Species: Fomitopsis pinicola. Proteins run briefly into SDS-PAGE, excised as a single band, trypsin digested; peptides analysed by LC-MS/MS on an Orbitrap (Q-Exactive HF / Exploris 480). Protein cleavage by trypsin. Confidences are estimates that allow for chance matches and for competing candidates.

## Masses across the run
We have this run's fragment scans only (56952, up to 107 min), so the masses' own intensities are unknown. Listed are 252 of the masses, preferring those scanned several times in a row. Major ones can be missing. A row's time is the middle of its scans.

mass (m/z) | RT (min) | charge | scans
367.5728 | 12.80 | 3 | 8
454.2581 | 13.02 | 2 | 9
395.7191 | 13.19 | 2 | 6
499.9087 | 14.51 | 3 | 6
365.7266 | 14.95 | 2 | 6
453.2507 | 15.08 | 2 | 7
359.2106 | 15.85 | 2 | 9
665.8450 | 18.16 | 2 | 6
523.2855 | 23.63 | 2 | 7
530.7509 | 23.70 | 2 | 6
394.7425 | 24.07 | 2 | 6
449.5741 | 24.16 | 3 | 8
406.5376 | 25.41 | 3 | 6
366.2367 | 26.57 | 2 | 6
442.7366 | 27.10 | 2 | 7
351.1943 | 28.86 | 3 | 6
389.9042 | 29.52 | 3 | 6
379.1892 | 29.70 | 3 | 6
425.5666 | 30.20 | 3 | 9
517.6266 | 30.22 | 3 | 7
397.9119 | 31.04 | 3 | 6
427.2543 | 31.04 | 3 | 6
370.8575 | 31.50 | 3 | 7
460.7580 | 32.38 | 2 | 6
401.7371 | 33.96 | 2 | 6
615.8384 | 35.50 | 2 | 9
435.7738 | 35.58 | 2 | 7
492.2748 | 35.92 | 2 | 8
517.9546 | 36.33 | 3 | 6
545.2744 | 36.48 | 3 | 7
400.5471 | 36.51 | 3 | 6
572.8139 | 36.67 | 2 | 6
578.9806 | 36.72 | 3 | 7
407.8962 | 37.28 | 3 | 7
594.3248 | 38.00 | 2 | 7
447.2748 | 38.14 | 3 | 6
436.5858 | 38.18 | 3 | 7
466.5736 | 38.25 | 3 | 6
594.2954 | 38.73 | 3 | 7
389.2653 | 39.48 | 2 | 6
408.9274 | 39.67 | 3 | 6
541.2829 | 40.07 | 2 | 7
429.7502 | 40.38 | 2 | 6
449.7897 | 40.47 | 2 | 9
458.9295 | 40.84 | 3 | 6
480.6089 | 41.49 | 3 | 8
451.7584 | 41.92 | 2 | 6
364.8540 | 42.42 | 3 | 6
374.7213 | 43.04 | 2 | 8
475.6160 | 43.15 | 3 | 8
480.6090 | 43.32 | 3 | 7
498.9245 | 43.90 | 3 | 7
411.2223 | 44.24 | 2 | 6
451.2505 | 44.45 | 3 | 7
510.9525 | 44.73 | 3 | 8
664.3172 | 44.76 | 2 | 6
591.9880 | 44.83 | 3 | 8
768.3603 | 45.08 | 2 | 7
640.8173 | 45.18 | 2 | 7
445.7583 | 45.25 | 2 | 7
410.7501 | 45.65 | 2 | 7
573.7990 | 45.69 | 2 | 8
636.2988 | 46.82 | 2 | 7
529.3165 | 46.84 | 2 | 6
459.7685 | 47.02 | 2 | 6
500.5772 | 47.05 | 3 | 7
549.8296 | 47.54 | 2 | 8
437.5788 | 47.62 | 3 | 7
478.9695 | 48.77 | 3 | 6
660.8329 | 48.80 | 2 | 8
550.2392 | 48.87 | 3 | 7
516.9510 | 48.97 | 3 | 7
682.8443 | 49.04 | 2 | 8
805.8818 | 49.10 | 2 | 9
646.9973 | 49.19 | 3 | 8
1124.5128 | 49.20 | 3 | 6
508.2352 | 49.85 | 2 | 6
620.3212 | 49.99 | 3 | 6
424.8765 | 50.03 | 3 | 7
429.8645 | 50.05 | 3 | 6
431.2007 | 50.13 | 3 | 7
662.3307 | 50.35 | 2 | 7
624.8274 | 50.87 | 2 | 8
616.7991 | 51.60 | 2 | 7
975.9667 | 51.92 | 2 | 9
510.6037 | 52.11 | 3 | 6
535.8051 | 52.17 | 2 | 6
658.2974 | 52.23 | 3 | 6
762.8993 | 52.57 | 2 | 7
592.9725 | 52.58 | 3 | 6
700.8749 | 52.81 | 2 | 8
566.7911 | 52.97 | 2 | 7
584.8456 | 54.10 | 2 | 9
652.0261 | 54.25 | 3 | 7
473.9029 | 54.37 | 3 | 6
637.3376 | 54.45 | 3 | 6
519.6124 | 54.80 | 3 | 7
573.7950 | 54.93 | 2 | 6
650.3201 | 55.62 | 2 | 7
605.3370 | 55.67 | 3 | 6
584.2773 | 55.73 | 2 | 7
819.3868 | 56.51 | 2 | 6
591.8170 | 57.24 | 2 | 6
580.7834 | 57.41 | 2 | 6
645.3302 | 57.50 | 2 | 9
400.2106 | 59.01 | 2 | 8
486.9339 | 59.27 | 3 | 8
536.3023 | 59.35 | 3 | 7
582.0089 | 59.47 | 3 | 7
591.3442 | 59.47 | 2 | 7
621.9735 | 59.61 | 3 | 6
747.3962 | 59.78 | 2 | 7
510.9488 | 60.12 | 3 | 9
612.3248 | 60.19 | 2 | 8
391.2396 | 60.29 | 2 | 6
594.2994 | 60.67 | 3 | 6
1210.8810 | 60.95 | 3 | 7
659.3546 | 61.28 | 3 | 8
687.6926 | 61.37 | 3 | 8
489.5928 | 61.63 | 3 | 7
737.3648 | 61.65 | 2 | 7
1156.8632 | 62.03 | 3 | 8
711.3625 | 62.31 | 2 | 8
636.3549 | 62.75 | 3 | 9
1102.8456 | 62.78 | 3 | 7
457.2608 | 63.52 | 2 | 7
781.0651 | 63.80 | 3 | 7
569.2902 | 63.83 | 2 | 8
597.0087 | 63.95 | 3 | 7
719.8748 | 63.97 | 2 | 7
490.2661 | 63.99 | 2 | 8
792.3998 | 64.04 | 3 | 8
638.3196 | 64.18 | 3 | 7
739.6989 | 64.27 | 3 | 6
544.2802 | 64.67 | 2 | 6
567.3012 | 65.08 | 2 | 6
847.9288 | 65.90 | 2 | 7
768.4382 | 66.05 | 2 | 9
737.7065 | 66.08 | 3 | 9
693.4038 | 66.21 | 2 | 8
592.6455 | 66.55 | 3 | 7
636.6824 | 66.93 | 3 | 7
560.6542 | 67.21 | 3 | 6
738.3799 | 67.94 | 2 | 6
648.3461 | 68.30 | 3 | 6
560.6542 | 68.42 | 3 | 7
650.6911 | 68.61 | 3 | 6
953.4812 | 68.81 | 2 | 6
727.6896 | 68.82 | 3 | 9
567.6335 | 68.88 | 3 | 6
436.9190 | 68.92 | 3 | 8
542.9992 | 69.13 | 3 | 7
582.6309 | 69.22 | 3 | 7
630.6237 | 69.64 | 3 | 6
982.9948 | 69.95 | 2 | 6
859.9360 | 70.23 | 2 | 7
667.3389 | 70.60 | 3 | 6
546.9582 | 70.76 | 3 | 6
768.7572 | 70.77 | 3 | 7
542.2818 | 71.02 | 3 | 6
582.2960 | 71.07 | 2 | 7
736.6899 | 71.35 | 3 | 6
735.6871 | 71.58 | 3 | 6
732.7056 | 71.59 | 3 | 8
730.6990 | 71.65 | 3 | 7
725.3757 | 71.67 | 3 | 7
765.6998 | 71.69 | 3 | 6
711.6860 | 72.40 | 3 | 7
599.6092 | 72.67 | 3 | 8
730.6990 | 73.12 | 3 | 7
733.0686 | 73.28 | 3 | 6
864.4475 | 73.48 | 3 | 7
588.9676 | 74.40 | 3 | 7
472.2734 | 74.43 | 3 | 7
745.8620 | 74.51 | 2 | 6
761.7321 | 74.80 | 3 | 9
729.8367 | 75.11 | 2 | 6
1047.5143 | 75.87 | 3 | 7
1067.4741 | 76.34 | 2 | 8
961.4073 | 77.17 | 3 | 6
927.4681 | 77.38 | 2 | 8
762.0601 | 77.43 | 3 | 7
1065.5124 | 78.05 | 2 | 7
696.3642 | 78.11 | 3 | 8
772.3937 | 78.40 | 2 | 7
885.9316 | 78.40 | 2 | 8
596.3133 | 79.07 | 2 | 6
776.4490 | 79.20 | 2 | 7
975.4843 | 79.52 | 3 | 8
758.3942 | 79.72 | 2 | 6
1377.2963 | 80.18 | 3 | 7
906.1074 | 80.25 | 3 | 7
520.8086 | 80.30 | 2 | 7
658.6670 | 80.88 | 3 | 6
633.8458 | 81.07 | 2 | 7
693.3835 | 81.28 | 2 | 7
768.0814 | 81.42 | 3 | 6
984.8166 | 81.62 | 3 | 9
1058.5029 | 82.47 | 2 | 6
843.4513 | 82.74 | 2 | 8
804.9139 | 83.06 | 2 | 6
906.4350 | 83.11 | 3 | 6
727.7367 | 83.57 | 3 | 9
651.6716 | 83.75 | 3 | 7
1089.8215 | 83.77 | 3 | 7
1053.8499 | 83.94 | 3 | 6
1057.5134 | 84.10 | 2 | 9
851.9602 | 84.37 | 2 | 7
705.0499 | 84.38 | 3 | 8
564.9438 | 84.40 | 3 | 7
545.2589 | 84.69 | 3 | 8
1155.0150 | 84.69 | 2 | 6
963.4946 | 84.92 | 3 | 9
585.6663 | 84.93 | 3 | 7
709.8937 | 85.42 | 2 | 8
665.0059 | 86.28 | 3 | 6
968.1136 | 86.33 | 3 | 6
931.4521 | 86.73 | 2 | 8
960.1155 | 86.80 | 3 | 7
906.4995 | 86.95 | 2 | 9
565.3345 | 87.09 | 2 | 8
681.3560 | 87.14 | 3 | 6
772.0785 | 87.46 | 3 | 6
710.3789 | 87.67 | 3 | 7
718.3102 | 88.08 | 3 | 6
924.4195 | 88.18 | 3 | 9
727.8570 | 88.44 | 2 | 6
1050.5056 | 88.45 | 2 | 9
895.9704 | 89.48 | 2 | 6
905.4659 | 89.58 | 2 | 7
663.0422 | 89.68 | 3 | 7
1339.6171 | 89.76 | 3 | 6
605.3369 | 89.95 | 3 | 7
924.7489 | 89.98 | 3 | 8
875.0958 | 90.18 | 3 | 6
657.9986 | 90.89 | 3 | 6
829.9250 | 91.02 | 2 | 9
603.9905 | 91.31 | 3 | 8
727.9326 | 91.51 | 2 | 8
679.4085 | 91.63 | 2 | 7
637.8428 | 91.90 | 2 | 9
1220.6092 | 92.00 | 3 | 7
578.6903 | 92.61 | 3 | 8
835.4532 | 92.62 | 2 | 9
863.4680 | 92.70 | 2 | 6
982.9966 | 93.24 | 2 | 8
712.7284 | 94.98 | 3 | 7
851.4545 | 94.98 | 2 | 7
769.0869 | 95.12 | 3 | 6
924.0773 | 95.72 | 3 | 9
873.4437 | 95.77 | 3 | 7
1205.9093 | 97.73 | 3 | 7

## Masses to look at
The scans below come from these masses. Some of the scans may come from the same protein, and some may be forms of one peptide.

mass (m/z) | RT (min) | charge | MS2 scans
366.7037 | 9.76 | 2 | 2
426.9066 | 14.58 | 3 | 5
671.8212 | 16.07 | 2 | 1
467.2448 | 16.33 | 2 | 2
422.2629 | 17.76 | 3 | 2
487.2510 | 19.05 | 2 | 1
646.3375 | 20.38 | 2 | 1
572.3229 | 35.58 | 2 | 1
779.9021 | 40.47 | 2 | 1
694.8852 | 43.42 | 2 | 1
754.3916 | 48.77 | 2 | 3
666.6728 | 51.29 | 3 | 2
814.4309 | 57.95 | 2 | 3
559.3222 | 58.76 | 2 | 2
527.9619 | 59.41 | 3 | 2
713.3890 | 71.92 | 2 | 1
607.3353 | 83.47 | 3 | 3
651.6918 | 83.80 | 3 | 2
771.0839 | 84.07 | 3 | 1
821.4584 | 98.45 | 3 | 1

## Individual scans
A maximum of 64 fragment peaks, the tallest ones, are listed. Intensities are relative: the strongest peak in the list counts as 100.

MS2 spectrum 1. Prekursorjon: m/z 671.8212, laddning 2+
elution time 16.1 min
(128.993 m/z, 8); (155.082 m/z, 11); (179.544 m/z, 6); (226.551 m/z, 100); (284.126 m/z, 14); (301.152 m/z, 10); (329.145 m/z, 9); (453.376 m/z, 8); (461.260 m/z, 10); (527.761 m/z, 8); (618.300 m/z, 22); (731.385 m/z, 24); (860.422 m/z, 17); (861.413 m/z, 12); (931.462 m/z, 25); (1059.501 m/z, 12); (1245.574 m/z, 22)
Best candidate: PGEQAEIGNANSR (0.99)
Peak labels:
b2: 155.082
b3: 284.126
EQA internal: 329.145
y6: 618.300
y7: 731.385
y8: 860.422
y9: 931.462
y10: 1059.501
y12: 1245.574

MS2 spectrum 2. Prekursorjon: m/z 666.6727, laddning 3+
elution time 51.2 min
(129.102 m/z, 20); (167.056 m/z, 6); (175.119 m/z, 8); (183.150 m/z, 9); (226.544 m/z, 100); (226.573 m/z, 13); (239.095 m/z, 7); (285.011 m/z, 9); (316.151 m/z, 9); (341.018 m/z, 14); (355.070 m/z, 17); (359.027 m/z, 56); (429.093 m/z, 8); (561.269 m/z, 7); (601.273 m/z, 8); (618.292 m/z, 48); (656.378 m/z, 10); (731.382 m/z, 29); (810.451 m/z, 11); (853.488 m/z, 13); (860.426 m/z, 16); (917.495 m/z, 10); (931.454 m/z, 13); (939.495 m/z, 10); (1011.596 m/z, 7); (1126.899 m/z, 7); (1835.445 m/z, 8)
Against scan 1, the neutral mass is about 655.37 Da heavier. Shared peaks include scan 1's y6, y7, y8 and y9. Moved by the same mass: that scan's b2 to 810.451 (b7 here), b3 to 939.495 (b8 here).
Best candidate: KIWLDPGEQAEIGNANSR (0.99)
Peak labels:
y1: 175.119
y5: 561.269
y6-NH3: 601.273
y6: 618.292
b5: 656.378
y7: 731.382
b7: 810.451
y8: 860.426
y9: 931.454
b8: 939.495

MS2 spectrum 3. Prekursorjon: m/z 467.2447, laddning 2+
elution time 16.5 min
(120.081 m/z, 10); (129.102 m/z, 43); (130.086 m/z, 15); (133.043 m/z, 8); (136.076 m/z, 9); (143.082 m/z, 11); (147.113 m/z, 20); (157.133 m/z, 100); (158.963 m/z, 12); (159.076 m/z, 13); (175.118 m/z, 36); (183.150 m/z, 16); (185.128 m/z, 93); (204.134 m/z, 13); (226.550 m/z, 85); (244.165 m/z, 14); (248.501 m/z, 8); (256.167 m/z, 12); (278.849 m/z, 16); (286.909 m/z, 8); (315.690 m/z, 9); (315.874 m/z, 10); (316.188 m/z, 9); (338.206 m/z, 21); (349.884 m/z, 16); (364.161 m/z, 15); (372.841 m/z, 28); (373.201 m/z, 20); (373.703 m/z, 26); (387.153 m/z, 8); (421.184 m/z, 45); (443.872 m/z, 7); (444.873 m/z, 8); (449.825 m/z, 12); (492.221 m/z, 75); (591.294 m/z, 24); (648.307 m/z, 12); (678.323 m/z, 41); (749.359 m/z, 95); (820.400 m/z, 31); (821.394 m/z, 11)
Best candidate: LAASVAGC(+57.02)GK (0.99)
Peak labels:
y1-H2O: 129.102
y1-NH3: 130.086
C(cam) immonium: 133.043
AA internal: 143.082
y1: 147.113
a2: 157.133
AS internal: 159.076
b2: 185.128
y2: 204.134
b3: 256.167
y3: 364.161
y4: 421.184
y5: 492.221
y6: 591.294
y7: 678.323
y8: 749.359
y9: 820.400

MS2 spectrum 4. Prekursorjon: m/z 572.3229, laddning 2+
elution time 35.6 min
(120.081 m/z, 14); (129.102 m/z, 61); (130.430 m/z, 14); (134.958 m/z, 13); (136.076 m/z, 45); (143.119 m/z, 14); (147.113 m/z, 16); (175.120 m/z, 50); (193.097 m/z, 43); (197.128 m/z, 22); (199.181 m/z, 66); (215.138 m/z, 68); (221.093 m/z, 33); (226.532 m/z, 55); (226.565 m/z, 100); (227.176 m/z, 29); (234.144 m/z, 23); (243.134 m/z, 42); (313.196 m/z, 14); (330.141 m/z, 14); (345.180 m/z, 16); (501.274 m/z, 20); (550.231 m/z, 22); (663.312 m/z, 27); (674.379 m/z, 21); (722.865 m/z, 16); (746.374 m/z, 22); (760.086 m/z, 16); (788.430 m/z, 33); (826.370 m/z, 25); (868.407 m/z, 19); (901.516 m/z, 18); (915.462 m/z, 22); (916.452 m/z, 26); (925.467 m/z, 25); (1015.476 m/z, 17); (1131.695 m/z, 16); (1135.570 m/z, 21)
Best candidate: ELINAQLQSK (0.90)
Peak labels:
y1-H2O: 129.102
y1: 147.113
a2: 215.138
y2: 234.144
b2: 243.134
y3-NH3: 345.180
y6: 674.379
y7: 788.430
y8: 901.516

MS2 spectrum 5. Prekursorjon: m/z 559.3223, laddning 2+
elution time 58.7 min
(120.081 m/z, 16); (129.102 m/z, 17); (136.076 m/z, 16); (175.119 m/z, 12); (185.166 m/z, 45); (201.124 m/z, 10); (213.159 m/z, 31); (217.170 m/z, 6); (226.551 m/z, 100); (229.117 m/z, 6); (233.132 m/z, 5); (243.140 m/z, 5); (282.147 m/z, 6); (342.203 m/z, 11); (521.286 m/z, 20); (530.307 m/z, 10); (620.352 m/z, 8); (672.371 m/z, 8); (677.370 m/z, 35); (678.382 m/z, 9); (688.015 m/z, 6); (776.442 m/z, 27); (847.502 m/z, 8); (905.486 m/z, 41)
Best candidate: IVEVGVAAFGR (0.99)
Peak labels:
F immonium: 120.081
y1: 175.119
a2: 185.166
VE-CO internal: 201.124
b2: 213.159
VE internal: 229.117
b3: 342.203
y5: 521.286
y6: 620.352
y7: 677.370
y8: 776.442
y9: 905.486

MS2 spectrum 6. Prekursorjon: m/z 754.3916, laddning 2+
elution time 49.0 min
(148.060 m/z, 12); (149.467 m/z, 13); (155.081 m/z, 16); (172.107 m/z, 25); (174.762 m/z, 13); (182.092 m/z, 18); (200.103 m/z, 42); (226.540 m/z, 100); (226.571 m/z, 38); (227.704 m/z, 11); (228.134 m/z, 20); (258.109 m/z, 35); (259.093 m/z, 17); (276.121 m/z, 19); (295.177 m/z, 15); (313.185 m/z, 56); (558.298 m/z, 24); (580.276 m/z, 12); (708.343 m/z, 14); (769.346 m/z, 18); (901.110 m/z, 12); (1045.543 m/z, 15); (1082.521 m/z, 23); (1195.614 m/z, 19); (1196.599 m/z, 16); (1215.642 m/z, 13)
Best candidate: QAIIAIEHEGAVQE (0.90)
Peak labels:
y1: 148.060
a2: 172.107
b2-H2O: 182.092
b2: 200.103
VQ internal: 228.134
y2-H2O: 258.109
y2-NH3: 259.093
y2: 276.121
b3-H2O: 295.177
b3: 313.185
b11-H2O(2+): 558.298
y7: 769.346
b10-NH3: 1045.543
y10: 1082.521
y11: 1195.614
b12-NH3: 1215.642

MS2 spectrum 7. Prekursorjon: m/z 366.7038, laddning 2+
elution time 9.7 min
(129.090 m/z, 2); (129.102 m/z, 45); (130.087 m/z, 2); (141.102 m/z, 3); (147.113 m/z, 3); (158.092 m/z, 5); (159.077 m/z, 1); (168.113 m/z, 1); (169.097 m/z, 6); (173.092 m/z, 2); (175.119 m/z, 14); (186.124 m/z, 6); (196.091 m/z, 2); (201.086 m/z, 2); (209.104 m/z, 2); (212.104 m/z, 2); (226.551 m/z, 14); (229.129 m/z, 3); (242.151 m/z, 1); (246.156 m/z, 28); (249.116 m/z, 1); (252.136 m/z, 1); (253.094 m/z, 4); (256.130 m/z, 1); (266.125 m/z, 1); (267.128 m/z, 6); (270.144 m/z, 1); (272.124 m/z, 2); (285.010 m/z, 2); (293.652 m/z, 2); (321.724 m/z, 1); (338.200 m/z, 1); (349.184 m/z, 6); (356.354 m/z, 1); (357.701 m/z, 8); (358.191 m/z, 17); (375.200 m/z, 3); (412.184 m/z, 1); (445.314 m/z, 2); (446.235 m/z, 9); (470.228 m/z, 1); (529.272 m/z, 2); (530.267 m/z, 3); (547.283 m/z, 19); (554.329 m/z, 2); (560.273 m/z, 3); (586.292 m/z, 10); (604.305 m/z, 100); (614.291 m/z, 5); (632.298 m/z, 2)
Best candidate: KGTAEAR (0.98)
Peak labels:
y1-NH3: 158.092
GT internal: 159.077
b2-H2O: 168.113
b2-NH3: 169.097
TA internal: 173.092
y1: 175.119
b2: 186.124
AE internal: 201.086
y2-NH3: 229.129
y2: 246.156
b3-NH3: 270.144
AEA internal: 272.124
y6-H2O(2+): 293.652
precursor-H2O(2+): 357.701
precursor-NH3(2+): 358.191
y3: 375.200
y4: 446.235
b5-NH3: 470.228
y5-H2O: 529.272
y5: 547.283
y6-H2O: 586.292
y6: 604.305

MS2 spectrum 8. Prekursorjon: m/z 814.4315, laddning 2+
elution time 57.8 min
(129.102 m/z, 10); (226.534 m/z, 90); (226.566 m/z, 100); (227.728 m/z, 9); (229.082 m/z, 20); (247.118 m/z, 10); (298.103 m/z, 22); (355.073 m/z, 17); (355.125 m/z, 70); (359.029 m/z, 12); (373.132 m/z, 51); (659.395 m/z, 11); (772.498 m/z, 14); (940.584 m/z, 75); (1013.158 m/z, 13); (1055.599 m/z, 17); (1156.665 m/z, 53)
Best candidate: (+42.01)-ADSGVTDPALAAELKK (0.90)
Peak labels:
y1-H2O: 129.102
b2: 229.082
b3-H2O: 298.103
b4-H2O: 355.125
b4: 373.132
y7: 772.498
y9: 940.584
y10: 1055.599
y11: 1156.665

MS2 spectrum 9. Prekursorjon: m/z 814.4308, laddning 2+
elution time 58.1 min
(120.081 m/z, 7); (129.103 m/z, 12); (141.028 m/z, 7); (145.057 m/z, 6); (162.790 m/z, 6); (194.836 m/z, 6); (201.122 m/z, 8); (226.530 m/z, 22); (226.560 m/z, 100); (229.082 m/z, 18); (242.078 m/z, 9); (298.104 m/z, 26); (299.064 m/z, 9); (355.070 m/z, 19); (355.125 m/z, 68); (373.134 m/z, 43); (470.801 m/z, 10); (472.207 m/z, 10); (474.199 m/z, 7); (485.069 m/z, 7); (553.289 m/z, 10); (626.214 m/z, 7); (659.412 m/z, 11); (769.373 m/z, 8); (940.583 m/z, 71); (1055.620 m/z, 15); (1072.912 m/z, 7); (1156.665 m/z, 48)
The same precursor as scan 8 and at about the same time. Recurring here: scan 8's b2, b4, y9, y10 and y11.
Best candidate: (+42.01)-ADSGVTDPALAAELKK (0.90)
Peak labels:
y1-H2O: 129.103
b2: 229.082
b3-H2O: 298.104
b4-H2O: 355.125
b4: 373.134
y9(2+): 470.801
b5: 472.207
y6: 659.412
y9: 940.583
y10: 1055.620
y11: 1156.665

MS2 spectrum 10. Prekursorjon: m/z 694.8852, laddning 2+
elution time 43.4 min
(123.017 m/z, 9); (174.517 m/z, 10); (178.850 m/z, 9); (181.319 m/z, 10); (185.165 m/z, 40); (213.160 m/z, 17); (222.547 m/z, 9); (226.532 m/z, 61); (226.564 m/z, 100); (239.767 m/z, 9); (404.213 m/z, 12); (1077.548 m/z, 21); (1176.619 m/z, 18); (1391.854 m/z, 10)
Best candidate: LVVGSSTEVIAGEK (0.60)
Peak labels:
a2: 185.165
b2: 213.160
y4: 404.213
y11: 1077.548
y12: 1176.619

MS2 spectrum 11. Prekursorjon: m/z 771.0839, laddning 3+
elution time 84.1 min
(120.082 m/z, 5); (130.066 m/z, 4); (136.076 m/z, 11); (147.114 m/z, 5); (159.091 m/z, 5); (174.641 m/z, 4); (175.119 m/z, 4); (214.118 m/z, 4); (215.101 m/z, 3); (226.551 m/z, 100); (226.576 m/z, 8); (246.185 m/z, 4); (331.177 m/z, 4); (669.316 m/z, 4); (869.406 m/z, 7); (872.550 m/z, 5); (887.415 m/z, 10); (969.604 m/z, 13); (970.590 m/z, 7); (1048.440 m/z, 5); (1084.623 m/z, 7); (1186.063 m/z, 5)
Best candidate: EASGLKDADVQLDPTAIDVLIK (0.60)
Peak labels:
y1: 147.114
b9-H2O: 869.406
y8: 872.550
b9: 887.415
y9: 969.604
y10: 1084.623

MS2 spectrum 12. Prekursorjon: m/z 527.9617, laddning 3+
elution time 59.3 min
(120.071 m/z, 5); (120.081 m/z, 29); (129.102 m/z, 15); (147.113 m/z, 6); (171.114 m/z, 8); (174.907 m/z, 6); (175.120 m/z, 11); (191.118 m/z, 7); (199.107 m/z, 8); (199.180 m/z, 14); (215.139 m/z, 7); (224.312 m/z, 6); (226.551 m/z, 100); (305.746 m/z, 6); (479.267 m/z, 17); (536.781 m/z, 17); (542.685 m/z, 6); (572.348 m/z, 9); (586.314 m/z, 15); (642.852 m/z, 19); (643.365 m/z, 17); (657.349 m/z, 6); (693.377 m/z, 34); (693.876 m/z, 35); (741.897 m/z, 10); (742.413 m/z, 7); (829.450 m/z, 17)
Best candidate: VPTLVDAALEAGGGRR (0.90)
Peak labels:
y1: 175.120
y10(2+): 479.267
y11(2+): 536.781
y12(2+): 586.314
y13(2+): 642.852
y14(2+): 693.377
y14(2+)+i: 693.876
y15(2+): 741.897

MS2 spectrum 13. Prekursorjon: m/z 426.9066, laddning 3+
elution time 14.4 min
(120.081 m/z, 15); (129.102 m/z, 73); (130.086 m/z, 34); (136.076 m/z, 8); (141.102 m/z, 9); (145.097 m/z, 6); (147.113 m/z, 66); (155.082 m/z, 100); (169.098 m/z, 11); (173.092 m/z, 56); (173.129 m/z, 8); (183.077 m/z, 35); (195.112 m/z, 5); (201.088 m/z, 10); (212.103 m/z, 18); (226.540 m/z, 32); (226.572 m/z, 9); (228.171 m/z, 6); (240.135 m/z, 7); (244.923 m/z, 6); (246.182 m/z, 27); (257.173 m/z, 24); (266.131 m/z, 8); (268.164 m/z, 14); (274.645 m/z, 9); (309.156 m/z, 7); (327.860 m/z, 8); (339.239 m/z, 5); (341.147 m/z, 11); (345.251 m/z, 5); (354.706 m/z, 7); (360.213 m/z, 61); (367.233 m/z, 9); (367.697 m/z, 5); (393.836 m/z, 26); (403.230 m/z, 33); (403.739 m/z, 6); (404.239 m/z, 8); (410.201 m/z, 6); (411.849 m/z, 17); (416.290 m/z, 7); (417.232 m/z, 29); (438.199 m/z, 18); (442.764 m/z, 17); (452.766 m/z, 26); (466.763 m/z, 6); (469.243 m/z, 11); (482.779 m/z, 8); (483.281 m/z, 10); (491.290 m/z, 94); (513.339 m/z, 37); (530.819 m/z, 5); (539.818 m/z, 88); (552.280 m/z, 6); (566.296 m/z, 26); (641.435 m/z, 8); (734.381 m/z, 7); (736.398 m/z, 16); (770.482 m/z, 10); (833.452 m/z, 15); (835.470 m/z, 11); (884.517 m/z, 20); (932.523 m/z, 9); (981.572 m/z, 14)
Best candidate: EAPPNEKPAVVK (0.99)
Peak labels:
y1-H2O: 129.102
y1-NH3: 130.086
AP-CO internal: 141.102
y1: 147.113
AP internal: 169.098
a2: 173.092
y3(2+): 173.129
b2-H2O: 183.077
PP internal: 195.112
b2: 201.088
PN internal: 212.103
y2-H2O: 228.171
y2: 246.182
y5(2+): 257.173
PAV internal: 268.164
PPN internal: 309.156
y9(3+): 327.860
PNE internal: 341.147
y3: 345.251
y10(3+): 360.213
PAVV internal: 367.233
y4: 416.290
PPNE internal: 438.199
y8(2+): 442.764
PNEK internal: 469.243
y9-NH3(2+): 482.779
y9(2+): 491.290
y5: 513.339
y10(2+): 539.818
PPNEK internal: 566.296
y6: 641.435
y7: 770.482
y8: 884.517
y9: 981.572

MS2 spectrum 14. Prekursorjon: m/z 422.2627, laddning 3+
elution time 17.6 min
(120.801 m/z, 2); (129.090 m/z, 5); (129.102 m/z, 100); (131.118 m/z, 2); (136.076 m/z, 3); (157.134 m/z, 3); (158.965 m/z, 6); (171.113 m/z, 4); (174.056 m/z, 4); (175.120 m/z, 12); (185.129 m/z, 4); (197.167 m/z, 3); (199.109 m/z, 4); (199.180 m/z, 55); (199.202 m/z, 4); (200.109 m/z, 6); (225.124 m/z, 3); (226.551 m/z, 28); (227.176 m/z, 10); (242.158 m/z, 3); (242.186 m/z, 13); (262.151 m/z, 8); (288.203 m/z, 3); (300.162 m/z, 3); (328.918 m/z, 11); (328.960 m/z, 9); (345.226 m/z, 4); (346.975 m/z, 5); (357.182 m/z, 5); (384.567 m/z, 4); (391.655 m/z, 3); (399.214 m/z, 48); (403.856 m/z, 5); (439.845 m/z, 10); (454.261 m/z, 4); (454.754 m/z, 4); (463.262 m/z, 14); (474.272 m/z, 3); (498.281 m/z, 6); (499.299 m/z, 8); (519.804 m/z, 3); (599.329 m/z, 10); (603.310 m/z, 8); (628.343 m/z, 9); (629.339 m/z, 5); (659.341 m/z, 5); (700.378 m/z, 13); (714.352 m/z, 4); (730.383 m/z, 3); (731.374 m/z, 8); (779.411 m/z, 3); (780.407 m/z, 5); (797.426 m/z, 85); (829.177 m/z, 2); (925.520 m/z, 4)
Best candidate: IIIKPTTVHSR (0.99)
Peak labels:
PT-CO internal: 171.113
y1: 175.120
PT internal: 199.109
a2: 199.180
y3(2+): 200.109
b2: 227.176
IK internal: 242.186
y2: 262.151
y5(2+): 300.162
y10(3+): 384.567
y3: 399.214
y8-H2O(2+): 454.261
y8-NH3(2+): 454.754
y8(2+): 463.262
y4: 498.281
y9(2+): 519.804
y5: 599.329
y6: 700.378
y7-H2O: 779.411
y7-NH3: 780.407
y7: 797.426
y8: 925.520

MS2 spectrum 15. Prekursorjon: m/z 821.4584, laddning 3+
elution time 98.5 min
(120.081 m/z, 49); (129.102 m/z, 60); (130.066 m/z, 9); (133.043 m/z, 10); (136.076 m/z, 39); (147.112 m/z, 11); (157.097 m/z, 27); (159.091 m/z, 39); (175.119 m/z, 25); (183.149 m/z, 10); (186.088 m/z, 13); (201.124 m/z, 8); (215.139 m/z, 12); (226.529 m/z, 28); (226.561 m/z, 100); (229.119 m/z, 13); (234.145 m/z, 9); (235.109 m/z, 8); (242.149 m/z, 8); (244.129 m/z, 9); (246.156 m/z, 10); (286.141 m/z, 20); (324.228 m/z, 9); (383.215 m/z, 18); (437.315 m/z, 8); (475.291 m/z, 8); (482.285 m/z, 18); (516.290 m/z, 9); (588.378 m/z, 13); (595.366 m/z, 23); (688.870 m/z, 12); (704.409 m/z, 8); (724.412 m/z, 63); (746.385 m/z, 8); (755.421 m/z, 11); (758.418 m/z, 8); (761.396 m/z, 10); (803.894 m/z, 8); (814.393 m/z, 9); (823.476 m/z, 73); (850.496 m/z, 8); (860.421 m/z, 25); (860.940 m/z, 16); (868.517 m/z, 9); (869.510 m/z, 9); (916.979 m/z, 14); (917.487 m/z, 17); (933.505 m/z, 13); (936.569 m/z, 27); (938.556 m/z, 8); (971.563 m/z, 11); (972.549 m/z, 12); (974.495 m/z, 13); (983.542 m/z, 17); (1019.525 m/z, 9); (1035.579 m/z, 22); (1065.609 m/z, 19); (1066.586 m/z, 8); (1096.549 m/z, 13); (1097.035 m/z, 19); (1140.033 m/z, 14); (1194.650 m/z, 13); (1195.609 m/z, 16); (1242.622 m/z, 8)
Best candidate: GVELDKLLDLGNEELVELVHAR isolated at M+1 (0.85)
Peak labels:
a2: 129.102
b2: 157.097
y1: 175.119
y2: 246.156
b3: 286.141
y3: 383.215
y4: 482.285
y5: 595.366
y6: 724.412
y7: 823.476
b8: 868.517
y8: 936.569
b9: 983.542
y9: 1065.609
y10: 1194.650

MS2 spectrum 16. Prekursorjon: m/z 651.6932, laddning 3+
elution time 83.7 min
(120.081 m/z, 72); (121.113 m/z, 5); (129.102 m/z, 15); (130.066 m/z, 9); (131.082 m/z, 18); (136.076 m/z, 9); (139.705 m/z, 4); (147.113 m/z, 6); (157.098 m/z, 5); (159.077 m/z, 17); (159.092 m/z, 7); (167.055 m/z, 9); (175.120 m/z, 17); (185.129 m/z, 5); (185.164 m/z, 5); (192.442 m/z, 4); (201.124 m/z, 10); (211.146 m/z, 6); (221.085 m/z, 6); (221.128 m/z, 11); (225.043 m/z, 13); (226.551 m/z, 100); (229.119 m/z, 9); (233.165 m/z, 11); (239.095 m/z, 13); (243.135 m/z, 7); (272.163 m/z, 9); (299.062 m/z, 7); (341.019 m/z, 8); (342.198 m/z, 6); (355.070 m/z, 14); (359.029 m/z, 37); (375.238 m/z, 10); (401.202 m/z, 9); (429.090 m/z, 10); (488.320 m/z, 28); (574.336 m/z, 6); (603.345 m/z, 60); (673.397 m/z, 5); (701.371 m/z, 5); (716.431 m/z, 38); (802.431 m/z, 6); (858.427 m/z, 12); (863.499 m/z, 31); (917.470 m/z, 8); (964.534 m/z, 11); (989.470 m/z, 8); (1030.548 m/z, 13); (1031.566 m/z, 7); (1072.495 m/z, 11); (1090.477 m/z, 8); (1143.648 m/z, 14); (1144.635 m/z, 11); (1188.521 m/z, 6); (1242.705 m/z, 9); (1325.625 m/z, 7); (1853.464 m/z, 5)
Best candidate: VGTENPLVLIDEVDKVGR (0.90)
Peak labels:
a2: 129.102
b2: 157.098
y1: 175.120
y5: 574.336
y6: 673.397
y7: 802.431
y8: 917.470
y9: 1030.548
y10: 1143.648
y11: 1242.705
Looks chimeric with: SALEVKDDMTFLDLTVR [z=3] - b2 159.077, b3 272.163, y3 375.238, b4 401.202, y4 488.320, y5 603.345, y6 716.431, b8 858.427, y7 863.499

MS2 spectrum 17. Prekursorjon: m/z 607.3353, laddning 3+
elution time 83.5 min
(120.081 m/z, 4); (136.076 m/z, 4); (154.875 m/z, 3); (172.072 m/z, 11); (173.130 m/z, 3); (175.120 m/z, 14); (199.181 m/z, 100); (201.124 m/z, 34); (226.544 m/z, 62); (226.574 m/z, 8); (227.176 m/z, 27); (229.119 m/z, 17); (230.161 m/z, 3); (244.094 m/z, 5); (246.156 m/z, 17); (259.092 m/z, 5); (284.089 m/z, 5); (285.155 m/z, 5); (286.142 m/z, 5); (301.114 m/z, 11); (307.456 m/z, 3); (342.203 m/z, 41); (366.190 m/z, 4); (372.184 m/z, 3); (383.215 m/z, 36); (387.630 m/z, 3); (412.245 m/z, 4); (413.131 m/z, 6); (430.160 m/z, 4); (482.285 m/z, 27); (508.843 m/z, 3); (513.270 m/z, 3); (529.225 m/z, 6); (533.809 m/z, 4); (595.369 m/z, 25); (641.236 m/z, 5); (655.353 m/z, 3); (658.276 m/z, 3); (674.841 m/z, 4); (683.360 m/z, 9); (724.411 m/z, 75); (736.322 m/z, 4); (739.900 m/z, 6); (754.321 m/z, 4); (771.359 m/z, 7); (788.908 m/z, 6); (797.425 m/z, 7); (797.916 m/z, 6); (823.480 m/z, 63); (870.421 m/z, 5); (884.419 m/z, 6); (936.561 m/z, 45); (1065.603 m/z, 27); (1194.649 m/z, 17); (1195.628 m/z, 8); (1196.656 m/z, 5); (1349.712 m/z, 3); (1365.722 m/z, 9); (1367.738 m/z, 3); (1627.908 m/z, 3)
Best candidate: LLDLGNEELVELVHAR (0.99)
Peak labels:
GN internal: 172.072
y1: 175.120
a2: 199.181
LD-CO internal: 201.124
b2: 227.176
LD internal: 229.119
NE internal: 244.094
y2: 246.156
EE internal: 259.092
LGN internal: 285.155
DLG internal: 286.142
GNE internal: 301.114
b3: 342.203
y3-NH3: 366.190
y3: 383.215
y7(2+): 412.245
GNEE internal: 430.160
y4: 482.285
y5: 595.369
y12-NH3(2+): 674.841
y12(2+): 683.360
y6: 724.411
y13(2+): 739.900
y14-NH3(2+): 788.908
y14(2+): 797.425
y7: 823.480
y8: 936.561
y9: 1065.603
y10: 1194.649
y12: 1365.722

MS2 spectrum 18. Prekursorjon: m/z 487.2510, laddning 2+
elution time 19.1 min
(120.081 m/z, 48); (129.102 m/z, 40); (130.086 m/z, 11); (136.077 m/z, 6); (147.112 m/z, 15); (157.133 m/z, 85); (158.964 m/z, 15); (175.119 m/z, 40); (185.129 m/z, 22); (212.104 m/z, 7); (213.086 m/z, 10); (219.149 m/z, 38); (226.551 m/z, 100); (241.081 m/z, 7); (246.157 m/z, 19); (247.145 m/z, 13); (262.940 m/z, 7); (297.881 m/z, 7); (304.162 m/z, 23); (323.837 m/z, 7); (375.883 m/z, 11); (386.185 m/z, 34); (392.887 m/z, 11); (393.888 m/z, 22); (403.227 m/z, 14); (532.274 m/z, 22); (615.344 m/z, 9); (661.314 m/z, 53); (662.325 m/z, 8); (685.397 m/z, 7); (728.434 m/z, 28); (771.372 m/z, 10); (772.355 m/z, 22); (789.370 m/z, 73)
Best candidate: ALQEEVER (0.99)
Peak labels:
a2: 157.133
y1: 175.119
b2: 185.129
y2: 304.162
y6-H2O(2+): 386.185
y3: 403.227
y4: 532.274
y5: 661.314
y6-H2O: 771.372
y6-NH3: 772.355
y6: 789.370

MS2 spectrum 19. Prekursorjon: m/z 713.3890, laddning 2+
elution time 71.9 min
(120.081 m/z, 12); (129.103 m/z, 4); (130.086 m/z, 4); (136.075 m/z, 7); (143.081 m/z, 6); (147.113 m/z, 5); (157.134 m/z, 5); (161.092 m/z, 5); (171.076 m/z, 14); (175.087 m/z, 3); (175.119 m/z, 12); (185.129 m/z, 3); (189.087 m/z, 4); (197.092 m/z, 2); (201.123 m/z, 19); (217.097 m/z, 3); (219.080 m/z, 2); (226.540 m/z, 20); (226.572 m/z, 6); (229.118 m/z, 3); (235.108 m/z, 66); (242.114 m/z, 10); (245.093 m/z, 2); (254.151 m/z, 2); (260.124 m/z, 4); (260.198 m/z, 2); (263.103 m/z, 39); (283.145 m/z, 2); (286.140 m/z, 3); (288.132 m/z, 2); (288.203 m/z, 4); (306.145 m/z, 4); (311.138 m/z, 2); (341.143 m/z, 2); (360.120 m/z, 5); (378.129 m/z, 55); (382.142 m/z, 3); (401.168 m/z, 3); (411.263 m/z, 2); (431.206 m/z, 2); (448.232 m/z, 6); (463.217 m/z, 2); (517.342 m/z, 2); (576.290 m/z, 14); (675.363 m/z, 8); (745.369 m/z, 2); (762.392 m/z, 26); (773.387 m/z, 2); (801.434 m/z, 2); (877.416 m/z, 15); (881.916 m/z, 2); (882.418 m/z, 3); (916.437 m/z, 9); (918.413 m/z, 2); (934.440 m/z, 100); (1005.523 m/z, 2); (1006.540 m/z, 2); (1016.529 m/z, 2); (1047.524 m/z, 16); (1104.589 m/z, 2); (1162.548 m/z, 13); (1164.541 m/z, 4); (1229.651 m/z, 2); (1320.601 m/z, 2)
Best candidate: VPTLVDAALEAGGGR (0.65)
Peak labels:
y1: 175.119
b4: 411.263
y9: 801.434
y10: 916.437
y13: 1229.651
Looks chimeric with: DFDIGDSVQC(+57.02)LR [z=2] - b2 263.103, y2 288.203, b3 378.129, y3 448.232, y4 576.290, y5 675.363, y6 762.392, y7 877.416, y8 934.440, y9 1047.524, y10 1162.548

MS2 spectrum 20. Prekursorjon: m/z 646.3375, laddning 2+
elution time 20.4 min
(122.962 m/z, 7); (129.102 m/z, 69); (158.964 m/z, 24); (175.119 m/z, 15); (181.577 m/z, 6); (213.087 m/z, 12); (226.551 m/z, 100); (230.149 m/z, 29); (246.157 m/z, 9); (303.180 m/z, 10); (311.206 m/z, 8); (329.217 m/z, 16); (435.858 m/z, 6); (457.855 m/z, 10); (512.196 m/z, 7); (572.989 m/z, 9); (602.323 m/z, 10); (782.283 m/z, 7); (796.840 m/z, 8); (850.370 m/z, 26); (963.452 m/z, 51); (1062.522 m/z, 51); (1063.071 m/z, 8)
Best candidate: TKVLTDQMEAR (0.99)
Peak labels:
y1: 175.119
b2: 230.149
y2: 246.157
b3-H2O: 311.206
b3: 329.217
y7: 850.370
y8: 963.452
y9: 1062.522

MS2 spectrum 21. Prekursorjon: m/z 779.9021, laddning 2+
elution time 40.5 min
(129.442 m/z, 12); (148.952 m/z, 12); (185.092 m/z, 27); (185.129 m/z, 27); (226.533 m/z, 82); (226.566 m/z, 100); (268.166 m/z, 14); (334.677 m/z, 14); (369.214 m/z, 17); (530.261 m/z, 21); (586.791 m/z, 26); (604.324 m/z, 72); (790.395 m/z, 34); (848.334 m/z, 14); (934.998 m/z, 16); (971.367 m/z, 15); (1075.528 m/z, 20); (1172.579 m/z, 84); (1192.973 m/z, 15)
Best candidate: LATTPGDIADPATSTK (0.90)
Peak labels:
b2: 185.129
b3-H2O: 268.166
b4-H2O: 369.214
y12(2+): 586.791
y6: 604.324
y8: 790.395
y11: 1075.528
y12: 1172.579

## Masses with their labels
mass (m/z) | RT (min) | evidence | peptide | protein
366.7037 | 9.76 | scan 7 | KGTAEAR | Ribosomal protein L19 (S8F8X1)
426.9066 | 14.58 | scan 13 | EAPPNEKPAVVK | 40S ribosomal protein S15 (S8FR15)
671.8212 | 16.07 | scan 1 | PGEQAEIGNANSR | Ribosomal protein L19 (S8F8X1)
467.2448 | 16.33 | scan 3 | LAASVAGC(+57.02)GK | Ribosomal protein L19 (S8F8X1)
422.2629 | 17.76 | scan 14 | IIIKPTTVHSR | Ribosomal protein L19 (S8F8X1)
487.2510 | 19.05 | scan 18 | ALQEEVER | NAD-binding protein (S8FRI0)
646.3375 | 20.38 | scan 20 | TKVLTDQMEAR | Ribosomal protein L19 (S8F8X1)
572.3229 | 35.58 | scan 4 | ELINAQLQSK | PIM1
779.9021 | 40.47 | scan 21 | LATTPGDIADPATSTK | NAD-binding protein (S8FRI0)
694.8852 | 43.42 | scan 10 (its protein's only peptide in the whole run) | LVVGSSTEVIAGEK (uncertain) | Urease (S8FIT3), if the peptide is right (rests on one peptide)
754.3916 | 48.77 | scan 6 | QAIIAIEHEGAVQE | Ribosomal protein L19 (S8F8X1)
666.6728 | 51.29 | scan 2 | KIWLDPGEQAEIGNANSR | Ribosomal protein L19 (S8F8X1)
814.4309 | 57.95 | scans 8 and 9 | (+42.01)-ADSGVTDPALAAELKK | 40S ribosomal protein S15 (S8FR15)
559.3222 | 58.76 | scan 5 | IVEVGVAAFGR | NAD-binding protein (S8FRI0)
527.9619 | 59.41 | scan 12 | VPTLVDAALEAGGGRR | Cytochrome P450 oxidoreductase OrdA-like protein (S8E679)
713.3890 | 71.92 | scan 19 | VPTLVDAALEAGGGR (uncertain) | Cytochrome P450 oxidoreductase OrdA-like protein (S8E679), if the peptide is right
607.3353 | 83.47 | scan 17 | LLDLGNEELVELVHAR | 40S ribosomal protein S15 (S8FR15)
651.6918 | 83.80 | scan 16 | VGTENPLVLIDEVDKVGR | PIM1
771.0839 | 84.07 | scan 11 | EASGLKDADVQLDPTAIDVLIK (uncertain) | PIM1, if the peptide is right
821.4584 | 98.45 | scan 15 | GVELDKLLDLGNEELVELVHAR isolated at M+1 | 40S ribosomal protein S15 (S8FR15)

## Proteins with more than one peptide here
- Scans 1, 2, 3, 6, 7, 14 and 20: 7 peptides of Ribosomal protein L19 (FOMPIDRAFT_1024798, S8F8X1, Fomitopsis schrenkii). These scans cover residues 10-19, 21-38, 50-60, 82-88, 152-162 and 182-195 of its 195 residues.
- Scans 4 and 16: 2 peptides of Lon protease homolog, mitochondrial (PIM1, S8E9Q2, Fomitopsis schrenkii). These scans cover residues 410-419 and 621-638 of its 1067 residues. Scan 11 may belong here too.
- Scans 5, 18 and 21: 3 peptides of NAD-binding protein (FOMPIDRAFT_87758, S8FRI0, Fomitopsis schrenkii). These scans cover residues 51-58 and 65-91 of its 262 residues.
- Scans 8, 9, 13, 15 and 17: 4 peptides of 40S ribosomal protein S15 (FOMPIDRAFT_1023641, S8FR15, Fomitopsis schrenkii). These scans cover residues 2-17, 28-49 and 75-86 of its 154 residues.